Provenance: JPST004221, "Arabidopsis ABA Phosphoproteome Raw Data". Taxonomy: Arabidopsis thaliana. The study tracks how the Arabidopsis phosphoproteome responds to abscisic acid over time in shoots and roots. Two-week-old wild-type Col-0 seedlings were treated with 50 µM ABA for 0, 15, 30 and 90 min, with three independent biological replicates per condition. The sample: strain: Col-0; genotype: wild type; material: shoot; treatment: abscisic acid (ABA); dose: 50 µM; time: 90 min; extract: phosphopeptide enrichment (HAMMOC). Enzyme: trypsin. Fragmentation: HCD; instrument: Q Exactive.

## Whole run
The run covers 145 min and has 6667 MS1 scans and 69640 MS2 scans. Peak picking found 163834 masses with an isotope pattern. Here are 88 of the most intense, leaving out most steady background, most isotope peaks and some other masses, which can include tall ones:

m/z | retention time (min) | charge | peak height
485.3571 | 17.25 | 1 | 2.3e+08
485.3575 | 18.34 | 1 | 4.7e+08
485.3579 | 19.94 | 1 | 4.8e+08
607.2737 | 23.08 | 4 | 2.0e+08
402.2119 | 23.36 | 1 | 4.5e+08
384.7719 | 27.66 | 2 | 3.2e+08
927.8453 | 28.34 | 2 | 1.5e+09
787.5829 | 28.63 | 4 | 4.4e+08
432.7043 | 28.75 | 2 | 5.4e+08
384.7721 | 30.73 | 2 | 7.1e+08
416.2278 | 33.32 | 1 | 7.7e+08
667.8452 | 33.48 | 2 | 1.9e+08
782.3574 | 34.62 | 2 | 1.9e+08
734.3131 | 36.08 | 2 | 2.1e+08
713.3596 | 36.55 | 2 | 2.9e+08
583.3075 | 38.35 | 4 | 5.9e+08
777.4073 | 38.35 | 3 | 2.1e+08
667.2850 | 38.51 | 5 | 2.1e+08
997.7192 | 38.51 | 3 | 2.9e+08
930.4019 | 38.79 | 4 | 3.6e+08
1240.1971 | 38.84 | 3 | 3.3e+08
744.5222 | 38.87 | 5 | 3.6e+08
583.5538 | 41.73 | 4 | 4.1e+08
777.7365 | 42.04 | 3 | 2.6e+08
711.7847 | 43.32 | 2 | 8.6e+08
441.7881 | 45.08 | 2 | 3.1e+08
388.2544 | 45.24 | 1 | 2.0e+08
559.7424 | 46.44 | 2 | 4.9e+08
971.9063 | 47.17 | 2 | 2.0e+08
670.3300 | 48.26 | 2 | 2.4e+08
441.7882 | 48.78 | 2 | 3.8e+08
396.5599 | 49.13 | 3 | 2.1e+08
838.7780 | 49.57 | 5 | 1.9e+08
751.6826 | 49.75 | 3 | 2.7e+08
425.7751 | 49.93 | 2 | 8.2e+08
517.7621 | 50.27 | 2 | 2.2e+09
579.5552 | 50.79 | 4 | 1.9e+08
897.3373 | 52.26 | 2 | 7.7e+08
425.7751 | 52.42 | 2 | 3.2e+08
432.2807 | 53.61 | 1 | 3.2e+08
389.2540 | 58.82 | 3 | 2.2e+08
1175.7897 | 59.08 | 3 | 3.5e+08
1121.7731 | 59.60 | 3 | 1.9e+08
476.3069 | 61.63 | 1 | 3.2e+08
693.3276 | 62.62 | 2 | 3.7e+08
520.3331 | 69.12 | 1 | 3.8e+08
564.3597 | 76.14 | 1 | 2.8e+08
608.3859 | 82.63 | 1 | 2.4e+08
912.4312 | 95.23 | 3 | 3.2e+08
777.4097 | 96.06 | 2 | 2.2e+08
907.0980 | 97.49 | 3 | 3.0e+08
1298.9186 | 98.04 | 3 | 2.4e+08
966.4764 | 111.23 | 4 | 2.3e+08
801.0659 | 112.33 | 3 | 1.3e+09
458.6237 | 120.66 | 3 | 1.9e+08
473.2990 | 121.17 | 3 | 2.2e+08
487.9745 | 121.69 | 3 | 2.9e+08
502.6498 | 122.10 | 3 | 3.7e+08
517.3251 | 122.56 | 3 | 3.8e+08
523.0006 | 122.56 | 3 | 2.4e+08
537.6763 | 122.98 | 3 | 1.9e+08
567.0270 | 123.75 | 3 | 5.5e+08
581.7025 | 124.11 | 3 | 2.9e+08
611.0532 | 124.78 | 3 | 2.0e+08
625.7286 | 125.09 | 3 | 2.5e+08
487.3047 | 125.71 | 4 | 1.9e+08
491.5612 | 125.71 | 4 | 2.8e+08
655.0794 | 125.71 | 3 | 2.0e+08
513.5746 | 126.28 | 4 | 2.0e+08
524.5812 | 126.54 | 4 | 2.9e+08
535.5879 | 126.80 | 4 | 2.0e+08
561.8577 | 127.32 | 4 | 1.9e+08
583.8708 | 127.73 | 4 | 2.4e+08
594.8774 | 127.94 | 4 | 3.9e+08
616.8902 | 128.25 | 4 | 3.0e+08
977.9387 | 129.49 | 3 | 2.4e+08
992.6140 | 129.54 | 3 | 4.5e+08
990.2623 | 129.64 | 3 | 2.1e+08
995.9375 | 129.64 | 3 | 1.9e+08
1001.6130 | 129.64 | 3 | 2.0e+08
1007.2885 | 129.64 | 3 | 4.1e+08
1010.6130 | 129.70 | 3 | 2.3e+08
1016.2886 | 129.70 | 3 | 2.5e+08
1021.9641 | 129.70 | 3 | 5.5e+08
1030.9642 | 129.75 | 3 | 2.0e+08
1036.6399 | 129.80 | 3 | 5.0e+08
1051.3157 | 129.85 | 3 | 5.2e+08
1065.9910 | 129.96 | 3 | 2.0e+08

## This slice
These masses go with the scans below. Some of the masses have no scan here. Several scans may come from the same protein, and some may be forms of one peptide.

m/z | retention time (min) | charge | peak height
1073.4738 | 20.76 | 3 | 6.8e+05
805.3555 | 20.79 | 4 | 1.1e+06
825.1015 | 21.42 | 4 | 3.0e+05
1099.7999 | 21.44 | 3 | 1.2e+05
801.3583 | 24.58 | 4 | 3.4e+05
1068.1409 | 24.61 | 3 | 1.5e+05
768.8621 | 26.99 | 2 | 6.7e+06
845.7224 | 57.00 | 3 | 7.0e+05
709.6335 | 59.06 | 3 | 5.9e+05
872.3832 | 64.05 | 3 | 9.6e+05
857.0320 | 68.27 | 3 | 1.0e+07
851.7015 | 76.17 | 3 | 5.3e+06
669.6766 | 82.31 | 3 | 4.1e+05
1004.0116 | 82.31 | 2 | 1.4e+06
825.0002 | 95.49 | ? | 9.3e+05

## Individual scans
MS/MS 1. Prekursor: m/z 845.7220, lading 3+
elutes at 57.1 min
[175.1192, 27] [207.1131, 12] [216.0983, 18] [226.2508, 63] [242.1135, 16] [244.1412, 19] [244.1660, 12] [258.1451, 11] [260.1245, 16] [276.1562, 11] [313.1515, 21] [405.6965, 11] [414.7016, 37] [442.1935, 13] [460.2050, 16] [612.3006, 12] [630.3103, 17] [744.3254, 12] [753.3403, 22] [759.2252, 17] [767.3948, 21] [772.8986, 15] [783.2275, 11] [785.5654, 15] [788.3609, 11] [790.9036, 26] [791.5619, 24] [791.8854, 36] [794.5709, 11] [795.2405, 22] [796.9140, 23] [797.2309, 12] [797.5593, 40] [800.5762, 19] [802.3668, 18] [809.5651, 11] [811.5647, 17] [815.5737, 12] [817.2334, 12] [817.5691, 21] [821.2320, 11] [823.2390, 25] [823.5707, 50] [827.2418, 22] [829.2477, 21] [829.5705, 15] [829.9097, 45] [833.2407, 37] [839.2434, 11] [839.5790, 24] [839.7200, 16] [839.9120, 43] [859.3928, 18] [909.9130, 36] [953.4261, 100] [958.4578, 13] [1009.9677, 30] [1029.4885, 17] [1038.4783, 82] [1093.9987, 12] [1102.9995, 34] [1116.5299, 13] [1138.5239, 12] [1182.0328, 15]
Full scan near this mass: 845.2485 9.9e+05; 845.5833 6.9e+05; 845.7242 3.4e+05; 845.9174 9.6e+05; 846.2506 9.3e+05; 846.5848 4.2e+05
Putative peptide: TASAEGLSTNTGEEASAITHDETSR
Conf.: 99%
Other contenders: none
Protein: Membrane steroid-binding protein 2 (MSBP2, Q9M2Z4)
Fragment matches: [(953.4261, "y18 2+"), (1038.4783, "y20 2+"), (909.9130, "y17 2+"), (1102.9995, "y21 2+"), (1009.9677, "y19 2+"), (175.1192, "y1"), (313.1515, "b4-H2O"), (244.1412, "y2-H2O"), (802.3668, "y15 2+"), (216.0983, "int. TN"), (859.3928, "y16 2+"), (630.3103, "b7"), (1029.4885, "y9"), (460.2050, "b5"), (242.1135, "b3-H2O"), (839.7200, "prec-H2O 3+"), (260.1245, "b3"), (1182.0328, "y23 2+"), (442.1935, "b5-H2O"), (958.4578, "y8"), (1116.5299, "y10"), (744.3254, "y6"), (612.3006, "b7-H2O"), (1093.9987, "y21-H2O 2+"), (1138.5239, "y22 2+"), (788.3609, "y23 3+"), (258.1451, "int. GLS")]

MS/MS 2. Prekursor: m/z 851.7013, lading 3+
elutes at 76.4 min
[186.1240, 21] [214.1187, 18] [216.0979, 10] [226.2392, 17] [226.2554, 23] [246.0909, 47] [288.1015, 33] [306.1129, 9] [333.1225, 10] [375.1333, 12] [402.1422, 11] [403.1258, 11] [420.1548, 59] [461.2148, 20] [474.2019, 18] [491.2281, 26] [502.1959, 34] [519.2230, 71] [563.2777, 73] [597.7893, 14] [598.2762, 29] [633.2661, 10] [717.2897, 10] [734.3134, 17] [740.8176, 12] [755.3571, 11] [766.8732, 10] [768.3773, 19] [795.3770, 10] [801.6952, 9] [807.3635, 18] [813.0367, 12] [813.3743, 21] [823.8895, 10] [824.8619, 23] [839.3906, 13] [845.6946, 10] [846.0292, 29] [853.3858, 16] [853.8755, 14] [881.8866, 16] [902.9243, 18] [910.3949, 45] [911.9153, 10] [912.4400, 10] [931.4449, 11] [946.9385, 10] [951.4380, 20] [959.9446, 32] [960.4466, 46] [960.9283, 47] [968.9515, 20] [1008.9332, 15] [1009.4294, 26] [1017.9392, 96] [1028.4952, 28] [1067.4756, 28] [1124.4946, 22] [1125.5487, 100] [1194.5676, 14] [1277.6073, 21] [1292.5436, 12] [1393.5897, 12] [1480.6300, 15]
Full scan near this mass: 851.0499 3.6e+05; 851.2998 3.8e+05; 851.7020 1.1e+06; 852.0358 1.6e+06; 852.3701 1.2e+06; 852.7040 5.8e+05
Putative peptide: SSMNVNTGGGPASTS[+79.9663]PPYGIHHASF
Conf.: 99%
Other contenders: none
Protein: Protein indeterminate-domain 5, chloroplastic (IDD5, Q9ZUL3)
Fragment matches: [(1125.5487, "y10"), (1017.9392, "y20 2+"), (563.2777, "y10 2+"), (519.2230, "b5"), (420.1548, "b4"), (246.0909, "int. MN"), (910.3949, "y18 2+"), (502.1959, "b5-NH3"), (288.1015, "b3-H2O"), (598.2762, "y5"), (846.0292, "prec-NH3 3+"), (1028.4952, "y9"), (1067.4756, "y21 2+"), (491.2281, "a5"), (1009.4294, "y20-NH3 2+"), (824.8619, "y15 2+"), (1124.4946, "y22 2+"), (186.1240, "int. NV-CO"), (968.9515, "y20-H3PO4 2+"), (461.2148, "y4"), (768.3773, "y7"), (214.1187, "int. NV"), (734.3134, "b7"), (881.8866, "y17 2+"), (1480.6300, "y13"), (1008.9332, "y20-H2O 2+"), (597.7893, "y11-H3PO4 2+"), (1194.5676, "y11-H3PO4"), (1292.5436, "y11"), (740.8176, "y13 2+"), (1393.5897, "y12"), (402.1422, "b4-H2O"), (931.4449, "y8"), (403.1258, "b4-NH3"), (633.2661, "b6"), (717.2897, "b7-NH3"), (333.1225, "int. SMN"), (845.6946, "prec-H2O 3+"), (216.0979, "int. NT"), (306.1129, "b3")]

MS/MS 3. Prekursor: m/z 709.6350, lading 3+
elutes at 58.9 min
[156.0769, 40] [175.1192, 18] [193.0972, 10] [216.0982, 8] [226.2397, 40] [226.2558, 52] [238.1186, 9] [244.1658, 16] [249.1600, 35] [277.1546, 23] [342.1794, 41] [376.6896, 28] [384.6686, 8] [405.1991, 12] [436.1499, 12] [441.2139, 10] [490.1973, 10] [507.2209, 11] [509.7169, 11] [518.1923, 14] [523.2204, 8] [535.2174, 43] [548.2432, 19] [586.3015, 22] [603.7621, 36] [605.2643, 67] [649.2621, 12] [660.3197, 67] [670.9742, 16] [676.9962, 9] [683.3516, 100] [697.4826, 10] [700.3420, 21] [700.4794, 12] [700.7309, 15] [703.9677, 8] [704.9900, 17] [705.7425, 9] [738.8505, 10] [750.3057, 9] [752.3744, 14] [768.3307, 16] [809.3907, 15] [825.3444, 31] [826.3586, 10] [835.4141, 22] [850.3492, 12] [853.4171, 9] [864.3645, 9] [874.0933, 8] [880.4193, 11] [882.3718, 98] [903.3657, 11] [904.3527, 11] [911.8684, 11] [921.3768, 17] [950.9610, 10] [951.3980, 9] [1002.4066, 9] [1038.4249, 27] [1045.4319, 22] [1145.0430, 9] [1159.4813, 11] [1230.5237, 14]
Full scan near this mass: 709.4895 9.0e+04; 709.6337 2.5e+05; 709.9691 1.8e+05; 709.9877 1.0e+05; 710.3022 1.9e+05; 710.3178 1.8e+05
Putative peptide: SSM[+15.9949]NVNTGGGPASTS[+79.9663]PPYGIH
Conf.: 99%
Other contenders: none
Protein: Protein indeterminate-domain 5, chloroplastic (IDD5, Q9ZUL3)
Fragment matches: [(683.3516, "y6"), (535.2174, "b5"), (342.1794, "y6 2+"), (156.0769, "y1"), (603.7621, "y11 2+"), (376.6896, "y7-H3PO4 2+"), (1038.4249, "y9"), (586.3015, "y5"), (921.3768, "b10"), (518.1923, "b5-NH3"), (752.3744, "y7-H3PO4"), (850.3492, "y7"), (436.1499, "b4"), (649.2621, "b6"), (903.3657, "b10-H2O"), (904.3527, "b10-NH3"), (507.2209, "a5"), (750.3057, "b7"), (951.3980, "y8"), (853.4171, "y8-H3PO4"), (216.0982, "int. TGG")]

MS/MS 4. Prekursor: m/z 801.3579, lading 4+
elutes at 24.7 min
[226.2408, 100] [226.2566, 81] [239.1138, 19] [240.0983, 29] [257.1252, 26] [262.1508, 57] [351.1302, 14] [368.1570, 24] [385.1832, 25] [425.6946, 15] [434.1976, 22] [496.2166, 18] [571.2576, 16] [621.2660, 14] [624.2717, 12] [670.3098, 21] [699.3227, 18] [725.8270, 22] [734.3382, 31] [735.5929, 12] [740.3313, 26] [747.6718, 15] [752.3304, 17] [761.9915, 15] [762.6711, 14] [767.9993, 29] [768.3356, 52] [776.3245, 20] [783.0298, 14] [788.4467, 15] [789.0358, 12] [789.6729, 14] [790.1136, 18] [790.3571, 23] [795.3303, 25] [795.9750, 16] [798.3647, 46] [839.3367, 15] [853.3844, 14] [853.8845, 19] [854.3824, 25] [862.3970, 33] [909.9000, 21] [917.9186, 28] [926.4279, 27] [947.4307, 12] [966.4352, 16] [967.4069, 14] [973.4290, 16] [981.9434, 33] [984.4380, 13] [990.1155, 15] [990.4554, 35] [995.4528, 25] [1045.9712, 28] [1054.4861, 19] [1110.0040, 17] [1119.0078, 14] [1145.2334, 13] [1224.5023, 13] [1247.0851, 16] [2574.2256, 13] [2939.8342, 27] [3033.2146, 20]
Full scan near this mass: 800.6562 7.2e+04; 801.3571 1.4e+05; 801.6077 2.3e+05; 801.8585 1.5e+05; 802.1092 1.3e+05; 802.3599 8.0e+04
Putative peptide: SMSGSGGFQQQQQQQQQQQQQQQHGN[+0.9840]SR
Conf.: 99%
Other contenders: none
Protein: Protein indeterminate-domain 5, chloroplastic (IDD5, Q9ZUL3)
Fragment matches: [(262.1508, "y2"), (798.3647, "y13 2+"), (990.4554, "y16 2+"), (981.9434, "y16-NH3 2+"), (862.3970, "y14 2+"), (734.3382, "y12 2+"), (917.9186, "y15-NH3 2+"), (1045.9712, "y17-NH3 2+"), (926.4279, "y15 2+"), (385.1832, "int. QQQ"), (854.3824, "y14-NH3 2+ 13C"), (995.4528, "y26 3+"), (725.8270, "y12-NH3 2+"), (434.1976, "y4"), (670.3098, "y11 2+"), (853.8845, "y14-NH3 2+"), (1054.4861, "y17 2+"), (699.3227, "y6"), (1110.0040, "y18-NH3 2+"), (571.2576, "y5"), (966.4352, "y25 3+"), (839.3367, "b9"), (853.3844, "y14-H2O 2+"), (947.4307, "y24 3+")]

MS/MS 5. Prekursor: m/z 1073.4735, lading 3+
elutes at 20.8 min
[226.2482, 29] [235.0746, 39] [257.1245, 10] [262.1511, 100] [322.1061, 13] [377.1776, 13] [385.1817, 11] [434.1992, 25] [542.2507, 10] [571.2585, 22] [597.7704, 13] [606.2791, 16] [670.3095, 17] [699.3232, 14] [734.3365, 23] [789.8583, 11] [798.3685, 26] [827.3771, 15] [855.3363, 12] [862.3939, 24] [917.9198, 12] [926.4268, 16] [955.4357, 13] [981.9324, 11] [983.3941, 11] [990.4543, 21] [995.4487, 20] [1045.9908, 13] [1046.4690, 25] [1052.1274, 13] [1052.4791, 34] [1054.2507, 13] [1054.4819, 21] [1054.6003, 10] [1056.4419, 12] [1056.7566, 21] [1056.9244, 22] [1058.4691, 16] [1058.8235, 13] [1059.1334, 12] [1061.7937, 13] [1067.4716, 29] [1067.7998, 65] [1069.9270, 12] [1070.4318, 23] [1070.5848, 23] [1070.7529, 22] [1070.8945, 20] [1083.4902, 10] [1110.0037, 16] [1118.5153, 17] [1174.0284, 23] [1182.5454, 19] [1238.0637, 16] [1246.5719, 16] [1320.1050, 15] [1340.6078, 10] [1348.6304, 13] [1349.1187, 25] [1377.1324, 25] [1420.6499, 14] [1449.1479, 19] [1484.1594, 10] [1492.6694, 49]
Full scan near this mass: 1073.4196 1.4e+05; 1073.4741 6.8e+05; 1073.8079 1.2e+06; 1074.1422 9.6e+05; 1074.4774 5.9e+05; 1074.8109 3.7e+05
Relative to scan 4, the neutral mass is about 16.00 Da heavier. The peaks in common include that scan's y11 2+, y12 2+, y13 2+, y14 2+, y15 2+, y16 2+, y17 2+ and y26 3+. Shifted by that mass: that scan's b9 to 855.3363.
Putative peptide: SM[+15.9949]SGSGGFQQQQQQQQQQQQQQQHGN[+0.9840]SR
Conf.: 99%
Other contenders: none
Protein: Protein indeterminate-domain 5, chloroplastic (IDD5, Q9ZUL3)
Fragment matches: [(262.1511, "y2"), (1067.7998, "prec-NH3 3+"), (1492.6694, "y26 2+"), (235.0746, "b2"), (1067.4716, "prec-H2O 3+"), (798.3685, "y13 2+"), (1377.1324, "y23 2+"), (434.1992, "y4"), (862.3939, "y14 2+"), (1174.0284, "y19-NH3 2+"), (734.3365, "y12 2+"), (571.2585, "y5"), (990.4543, "y16 2+"), (1054.4819, "y17 2+"), (995.4487, "y26 3+"), (1182.5454, "y19 2+"), (1449.1479, "y25 2+"), (1118.5153, "y18 2+"), (670.3095, "y11 2+"), (926.4268, "y15 2+"), (1238.0637, "y20-NH3 2+"), (606.2791, "y10 2+"), (1110.0037, "y18-NH3 2+"), (1246.5719, "y20 2+"), (827.3771, "y7"), (1320.1050, "y21 2+"), (1420.6499, "y24 2+"), (699.3232, "y6"), (322.1061, "b3"), (597.7704, "y10-NH3 2+"), (377.1776, "y3"), (955.4357, "y8"), (917.9198, "y15-NH3 2+"), (855.3363, "b9"), (981.9324, "y16-NH3 2+"), (789.8583, "y13-NH3 2+"), (385.1817, "int. QQQ"), (983.3941, "b10"), (1484.1594, "y26-NH3 2+"), (257.1245, "int. QQ"), (542.2507, "y9 2+"), (1083.4902, "y9")]

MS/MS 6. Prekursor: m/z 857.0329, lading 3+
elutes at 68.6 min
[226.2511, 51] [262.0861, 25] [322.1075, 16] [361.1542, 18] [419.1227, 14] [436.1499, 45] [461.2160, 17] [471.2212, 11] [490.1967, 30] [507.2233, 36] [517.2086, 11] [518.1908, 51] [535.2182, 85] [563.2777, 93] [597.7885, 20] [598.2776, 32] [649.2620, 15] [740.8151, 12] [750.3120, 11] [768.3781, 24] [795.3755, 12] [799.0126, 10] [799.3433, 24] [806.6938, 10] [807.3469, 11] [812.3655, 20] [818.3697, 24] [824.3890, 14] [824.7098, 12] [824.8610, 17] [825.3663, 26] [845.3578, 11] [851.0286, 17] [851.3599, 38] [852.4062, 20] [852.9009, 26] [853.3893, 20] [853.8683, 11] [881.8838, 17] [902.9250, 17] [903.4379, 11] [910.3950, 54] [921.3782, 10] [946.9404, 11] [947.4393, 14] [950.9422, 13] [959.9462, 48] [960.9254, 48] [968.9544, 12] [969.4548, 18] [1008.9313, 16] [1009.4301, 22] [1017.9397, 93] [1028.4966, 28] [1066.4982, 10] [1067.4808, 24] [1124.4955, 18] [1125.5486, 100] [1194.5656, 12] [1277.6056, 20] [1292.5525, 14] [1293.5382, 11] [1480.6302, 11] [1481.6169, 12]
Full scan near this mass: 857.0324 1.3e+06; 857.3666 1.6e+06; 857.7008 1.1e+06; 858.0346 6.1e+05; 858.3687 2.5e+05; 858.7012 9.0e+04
Against scan 2, this peptide measures about 15.99 Da heavier. Recurring here: scan 2's y13, y13 2+, y15 2+, y17 2+, y18 2+, y20 2+, y21 2+ and y22 2+. Shifted by that mass: that scan's b3 to 322.1075, b4 to 436.1499, b5 to 535.2182, b6 to 649.2620, b7 to 750.3120.
Putative peptide: SSM[+15.9949]NVNTGGGPASTS[+79.9663]PPYGIHHASF
Conf.: 98%
Other contenders: none
Protein: Protein indeterminate-domain 5, chloroplastic (IDD5, Q9ZUL3)
Fragment matches: [(1125.5486, "y10"), (563.2777, "y10 2+"), (1017.9397, "y20 2+"), (535.2182, "b5"), (910.3950, "y18 2+"), (518.1908, "b5-NH3"), (960.9254, "y19 2+"), (436.1499, "b4"), (851.3599, "prec-NH3 3+"), (507.2233, "a5"), (598.2776, "y5"), (1028.4966, "y9"), (825.3663, "y15 2+ 13C"), (262.0861, "int. M[+15.9949]N"), (1067.4808, "y21 2+"), (768.3781, "y7"), (799.3433, "y23 3+ 13C"), (1009.4301, "y20-NH3 2+"), (597.7885, "y11-H3PO4 2+"), (1124.4955, "y22 2+"), (969.4548, "y20-H3PO4 2+ 13C"), (361.1542, "int. M[+15.9949]NV"), (461.2160, "y4"), (851.0286, "prec-H2O 3+"), (824.8610, "y15 2+"), (881.8838, "y17 2+"), (322.1075, "b3"), (1008.9313, "y20-H2O 2+"), (649.2620, "b6"), (1292.5525, "y11"), (419.1227, "b4-NH3"), (740.8151, "y13 2+"), (968.9544, "y20-H3PO4 2+"), (1194.5656, "y11-H3PO4"), (471.2212, "b5-CH4SO"), (1480.6302, "y13"), (517.2086, "b5-H2O"), (750.3120, "b7"), (921.3782, "b10"), (799.0126, "y23 3+")]

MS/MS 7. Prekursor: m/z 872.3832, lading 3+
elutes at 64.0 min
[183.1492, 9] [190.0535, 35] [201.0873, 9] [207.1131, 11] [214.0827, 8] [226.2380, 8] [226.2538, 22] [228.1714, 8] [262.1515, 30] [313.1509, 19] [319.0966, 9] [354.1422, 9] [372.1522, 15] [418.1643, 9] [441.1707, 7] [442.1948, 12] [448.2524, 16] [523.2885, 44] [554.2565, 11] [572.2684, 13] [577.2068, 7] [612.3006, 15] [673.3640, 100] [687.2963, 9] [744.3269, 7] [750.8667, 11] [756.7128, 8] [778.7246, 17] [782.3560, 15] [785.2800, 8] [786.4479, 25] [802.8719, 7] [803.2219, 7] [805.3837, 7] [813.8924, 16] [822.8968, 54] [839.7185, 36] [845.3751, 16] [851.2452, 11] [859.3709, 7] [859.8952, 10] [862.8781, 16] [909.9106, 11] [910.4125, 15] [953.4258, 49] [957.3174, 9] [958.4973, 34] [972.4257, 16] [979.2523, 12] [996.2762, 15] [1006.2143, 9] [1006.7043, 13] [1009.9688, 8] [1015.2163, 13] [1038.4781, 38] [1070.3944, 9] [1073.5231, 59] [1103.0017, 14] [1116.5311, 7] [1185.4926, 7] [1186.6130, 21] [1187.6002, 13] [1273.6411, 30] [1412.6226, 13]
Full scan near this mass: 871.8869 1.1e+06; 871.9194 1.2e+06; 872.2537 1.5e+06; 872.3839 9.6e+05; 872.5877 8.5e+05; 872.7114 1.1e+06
Against scan 1, this peptide measures about 79.98 Da heavier. The peaks in common include that scan's y6, y10, y17 2+, y18 2+, y19 2+, y20 2+ and y21 2+.
Putative peptide: T[+79.9663]ASAEGLSTNTGEEASAITHDETSR
Conf.: 65%
Other contenders: TAS[+79.9663]AEGLSTNTGEEASAITHDETSR [25%]
Same sequence; the site is what is uncertain.
Protein: Membrane steroid-binding protein 2 (MSBP2, Q9M2Z4)
Fragment matches (first sequence): [(953.4258, "y18 2+"), (1038.4781, "y20 2+"), (839.7185, "prec-H3PO4 3+"), (262.1515, "y2"), (313.1509, "b4-H3PO4"), (845.3751, "y7"), (910.4125, "y17 2+ 13C"), (612.3006, "b7-H3PO4"), (1103.0017, "y21 2+"), (442.1948, "b5-H3PO4"), (909.9106, "y17 2+"), (354.1422, "int. THD"), (1009.9688, "y19 2+"), (744.3269, "y6"), (1116.5311, "y10")]

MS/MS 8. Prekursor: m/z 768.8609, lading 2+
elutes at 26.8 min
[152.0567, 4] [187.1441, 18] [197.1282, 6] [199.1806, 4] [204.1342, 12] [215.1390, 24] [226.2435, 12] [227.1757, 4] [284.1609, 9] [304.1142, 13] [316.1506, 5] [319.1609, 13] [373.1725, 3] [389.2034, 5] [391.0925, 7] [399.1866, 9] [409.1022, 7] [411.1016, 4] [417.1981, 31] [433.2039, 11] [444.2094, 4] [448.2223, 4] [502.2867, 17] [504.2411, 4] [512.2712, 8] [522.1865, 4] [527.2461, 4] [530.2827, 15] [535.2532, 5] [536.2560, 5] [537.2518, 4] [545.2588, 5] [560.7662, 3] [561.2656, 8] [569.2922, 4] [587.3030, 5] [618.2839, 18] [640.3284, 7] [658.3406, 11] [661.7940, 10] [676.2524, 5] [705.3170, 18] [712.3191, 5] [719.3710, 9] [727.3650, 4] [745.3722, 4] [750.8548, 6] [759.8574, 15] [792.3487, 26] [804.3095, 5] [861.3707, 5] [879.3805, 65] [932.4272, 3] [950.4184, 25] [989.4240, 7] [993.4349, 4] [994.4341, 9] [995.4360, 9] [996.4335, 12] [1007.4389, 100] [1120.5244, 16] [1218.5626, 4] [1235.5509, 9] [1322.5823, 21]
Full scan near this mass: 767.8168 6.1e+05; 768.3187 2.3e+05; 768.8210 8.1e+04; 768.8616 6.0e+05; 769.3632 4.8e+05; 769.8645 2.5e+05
Putative peptide: no peptide assigned

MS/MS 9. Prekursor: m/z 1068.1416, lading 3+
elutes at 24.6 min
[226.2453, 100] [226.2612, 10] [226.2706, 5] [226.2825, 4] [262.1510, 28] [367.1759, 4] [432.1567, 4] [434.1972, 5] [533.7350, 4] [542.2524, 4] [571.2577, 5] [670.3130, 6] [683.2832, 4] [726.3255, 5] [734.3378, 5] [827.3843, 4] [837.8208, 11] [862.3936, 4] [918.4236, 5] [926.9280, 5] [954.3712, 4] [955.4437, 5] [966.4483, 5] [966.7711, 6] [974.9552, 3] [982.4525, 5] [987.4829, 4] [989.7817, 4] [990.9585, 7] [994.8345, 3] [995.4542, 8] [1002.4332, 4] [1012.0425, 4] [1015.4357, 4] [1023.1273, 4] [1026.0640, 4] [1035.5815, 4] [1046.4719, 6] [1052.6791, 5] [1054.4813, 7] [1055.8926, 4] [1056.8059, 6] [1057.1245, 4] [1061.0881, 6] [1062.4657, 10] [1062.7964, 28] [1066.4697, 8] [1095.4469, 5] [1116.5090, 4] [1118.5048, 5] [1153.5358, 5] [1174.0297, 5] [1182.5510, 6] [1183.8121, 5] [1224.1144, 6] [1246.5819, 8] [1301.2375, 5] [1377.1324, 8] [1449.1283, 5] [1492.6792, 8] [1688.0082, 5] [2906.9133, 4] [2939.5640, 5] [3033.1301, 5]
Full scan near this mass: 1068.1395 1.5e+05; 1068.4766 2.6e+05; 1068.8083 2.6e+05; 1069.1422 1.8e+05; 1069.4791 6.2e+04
The same neutral mass as scan 4, at another charge and at about the same time. The peaks in common include that scan's y2, y4, y5, y11 2+, y12 2+, y14 2+, y17 2+ and y26 3+.
Putative peptide: SMSGSGGFQQQQQQQQQQQQQQQHGN[+0.9840]SR
Conf.: 98%
Other contenders: none
Protein: Protein indeterminate-domain 5, chloroplastic (IDD5, Q9ZUL3)
Fragment matches: [(262.1510, "y2"), (1062.7964, "prec-NH3 3+ 13C"), (1062.4657, "prec-NH3 3+"), (995.4542, "y26 3+"), (1066.4697, "y9-NH3"), (1246.5819, "y20 2+"), (1492.6792, "y26 2+"), (1377.1324, "y23 2+"), (1054.4813, "y17 2+"), (670.3130, "y11 2+"), (1182.5510, "y19 2+"), (734.3378, "y12 2+"), (434.1972, "y4"), (1449.1283, "y25 2+"), (1118.5048, "y18 2+"), (1095.4469, "b11"), (571.2577, "y5"), (1174.0297, "y19-NH3 2+"), (955.4437, "y8"), (533.7350, "y9-NH3 2+"), (827.3843, "y7"), (542.2524, "y9 2+"), (862.3936, "y14 2+"), (432.1567, "b5-H2O")]

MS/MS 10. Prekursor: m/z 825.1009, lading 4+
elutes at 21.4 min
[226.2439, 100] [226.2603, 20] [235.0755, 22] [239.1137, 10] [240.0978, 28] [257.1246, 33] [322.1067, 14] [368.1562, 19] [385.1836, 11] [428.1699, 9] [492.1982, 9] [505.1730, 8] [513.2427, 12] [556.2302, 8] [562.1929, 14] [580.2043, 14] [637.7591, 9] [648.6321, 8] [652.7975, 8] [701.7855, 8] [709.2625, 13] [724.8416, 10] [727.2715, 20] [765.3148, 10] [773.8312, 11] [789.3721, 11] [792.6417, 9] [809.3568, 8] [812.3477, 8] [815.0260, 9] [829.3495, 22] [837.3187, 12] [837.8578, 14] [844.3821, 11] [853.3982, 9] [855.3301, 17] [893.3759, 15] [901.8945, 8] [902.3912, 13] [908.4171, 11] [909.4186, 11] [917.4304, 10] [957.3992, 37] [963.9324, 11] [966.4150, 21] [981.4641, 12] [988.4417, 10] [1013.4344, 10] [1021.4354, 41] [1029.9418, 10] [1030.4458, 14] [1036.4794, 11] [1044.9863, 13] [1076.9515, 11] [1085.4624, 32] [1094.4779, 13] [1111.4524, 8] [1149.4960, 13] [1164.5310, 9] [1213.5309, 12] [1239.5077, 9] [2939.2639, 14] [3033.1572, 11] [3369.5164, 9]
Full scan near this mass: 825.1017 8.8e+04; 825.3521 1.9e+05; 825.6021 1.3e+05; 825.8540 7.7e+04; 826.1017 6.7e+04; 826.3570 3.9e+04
Relative to scan 5, this peptide measures about 78.98 Da heavier. Shared peaks include scan 5's b2, b3 and b9. Shifted by that mass, divided by the ion's charge: scan 5's y12 2+ to 773.8312, y13 2+ to 837.8578, y14 2+ to 901.8945, y16 2+ to 1029.9418.
Putative peptide: SM[+15.9949]SGSGGFQQQQQQQQQQQQQQQHGNS[+79.9663]R
Conf.: 90%
Other contenders: none
Protein: Protein indeterminate-domain 5, chloroplastic (IDD5, Q9ZUL3)
Fragment matches: [(1021.4354, "y16-NH3 2+"), (957.3992, "y15-NH3 2+"), (257.1246, "int. QQ"), (1085.4624, "y17-NH3 2+"), (829.3495, "y13-NH3 2+"), (235.0755, "b2"), (727.2715, "b8"), (855.3301, "b9"), (893.3759, "y14-NH3 2+"), (322.1067, "b3"), (2939.2639, "b26-NH3"), (1030.4458, "y16 2+ 13C"), (580.2043, "b7"), (562.1929, "b7-H2O"), (837.8578, "y13 2+"), (709.2625, "b8-H2O"), (1149.4960, "y18-NH3 2+"), (1044.9863, "y17-H3PO4 2+"), (902.3912, "y14 2+ 13C"), (1213.5309, "y19-NH3 2+"), (513.2427, "int. QQQQ"), (837.3187, "b9-H2O"), (773.8312, "y12 2+"), (385.1836, "int. QQQ"), (765.3148, "y12-NH3 2+"), (1029.9418, "y16 2+"), (724.8416, "y12-H3PO4 2+"), (815.0260, "y19 3+"), (1239.5077, "b12"), (901.8945, "y14 2+"), (1111.4524, "b11"), (505.1730, "b6-H2O")]

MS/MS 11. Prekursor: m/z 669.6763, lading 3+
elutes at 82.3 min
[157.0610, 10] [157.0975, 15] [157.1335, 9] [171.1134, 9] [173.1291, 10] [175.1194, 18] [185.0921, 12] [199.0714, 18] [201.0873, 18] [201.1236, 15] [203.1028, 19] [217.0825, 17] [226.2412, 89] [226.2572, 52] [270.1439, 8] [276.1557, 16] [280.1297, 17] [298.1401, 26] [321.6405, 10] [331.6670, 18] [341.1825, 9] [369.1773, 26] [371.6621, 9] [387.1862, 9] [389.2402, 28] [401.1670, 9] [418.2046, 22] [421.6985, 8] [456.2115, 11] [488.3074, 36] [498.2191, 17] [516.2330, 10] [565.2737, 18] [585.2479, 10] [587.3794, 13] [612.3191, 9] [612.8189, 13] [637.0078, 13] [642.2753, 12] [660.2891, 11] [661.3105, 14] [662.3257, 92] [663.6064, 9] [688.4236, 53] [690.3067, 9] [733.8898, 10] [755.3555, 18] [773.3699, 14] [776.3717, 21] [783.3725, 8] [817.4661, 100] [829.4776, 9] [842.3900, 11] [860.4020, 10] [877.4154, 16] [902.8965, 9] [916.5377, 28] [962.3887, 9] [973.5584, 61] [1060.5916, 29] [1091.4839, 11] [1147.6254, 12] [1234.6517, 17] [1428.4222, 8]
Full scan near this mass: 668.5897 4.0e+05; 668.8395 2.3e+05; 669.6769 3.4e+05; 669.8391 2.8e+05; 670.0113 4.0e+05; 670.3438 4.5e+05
Putative peptide: ESVAESGISSSGVETVVLEK
Conf.: 99%
Other contenders: none
Protein: Riboflavin biosynthesis protein PYRD, chloroplastic (PYRD, Q8GWP5)
Fragment matches: [(817.4661, "y7"), (973.5584, "y9"), (688.4236, "y6"), (488.3074, "y4"), (1060.5916, "y10"), (389.2402, "y3"), (916.5377, "y8"), (298.1401, "b3-H2O"), (369.1773, "b4-H2O"), (199.0714, "b2-H2O"), (201.0873, "int. AE"), (755.3555, "b8-H2O"), (498.2191, "b5-H2O"), (217.0825, "b2"), (1234.6517, "y12"), (276.1557, "y2"), (201.1236, "int. IS"), (157.0975, "int. GV"), (773.3699, "b8"), (587.3794, "y5"), (1147.6254, "y11"), (642.2753, "b7-H2O"), (842.3900, "b9-H2O"), (660.2891, "b7"), (1091.4839, "b12"), (173.1291, "int. IS-CO"), (860.4020, "b9"), (516.2330, "b5"), (585.2479, "b6-H2O"), (171.1134, "int. VA"), (387.1862, "b4")]

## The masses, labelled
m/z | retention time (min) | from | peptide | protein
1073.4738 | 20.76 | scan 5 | SM[+15.9949]SGSGGFQQQQQQQQQQQQQQQHGN[+0.9840]SR | IDD5
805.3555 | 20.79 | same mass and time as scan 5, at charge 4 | SM[+15.9949]SGSGGFQQQQQQQQQQQQQQQHGN[+0.9840]SR | IDD5
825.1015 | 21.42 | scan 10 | SM[+15.9949]SGSGGFQQQQQQQQQQQQQQQHGNS[+79.9663]R | IDD5
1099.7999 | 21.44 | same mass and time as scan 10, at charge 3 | SM[+15.9949]SGSGGFQQQQQQQQQQQQQQQHGNS[+79.9663]R | IDD5
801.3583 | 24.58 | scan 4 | SMSGSGGFQQQQQQQQQQQQQQQHGN[+0.9840]SR | IDD5
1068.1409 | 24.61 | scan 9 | SMSGSGGFQQQQQQQQQQQQQQQHGN[+0.9840]SR | IDD5
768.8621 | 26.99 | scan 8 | no label | -
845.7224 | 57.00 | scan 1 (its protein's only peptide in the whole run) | TASAEGLSTNTGEEASAITHDETSR | MSBP2 (rests on one peptide)
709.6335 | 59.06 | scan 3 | SSM[+15.9949]NVNTGGGPASTS[+79.9663]PPYGIH | IDD5
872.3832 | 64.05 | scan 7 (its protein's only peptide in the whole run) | T[+79.9663]ASAEGLSTNTGEEASAITHDETSR (site uncertain) | MSBP2 (rests on one peptide)
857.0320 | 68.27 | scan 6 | SSM[+15.9949]NVNTGGGPASTS[+79.9663]PPYGIHHASF | IDD5
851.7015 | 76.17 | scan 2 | SSMNVNTGGGPASTS[+79.9663]PPYGIHHASF | IDD5
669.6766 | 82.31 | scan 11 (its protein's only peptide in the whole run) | ESVAESGISSSGVETVVLEK | PYRD (rests on one peptide)
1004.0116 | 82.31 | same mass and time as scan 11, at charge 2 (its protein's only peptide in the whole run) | ESVAESGISSSGVETVVLEK | PYRD (rests on one peptide)
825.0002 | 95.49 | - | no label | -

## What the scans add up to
- Scans 2, 3, 4, 5, 6, 9 and 10: 3 peptides of Protein indeterminate-domain 5, chloroplastic (IDD5, Q9ZUL3). These scans cover residues 538-565 and 578-602 of its 602 residues.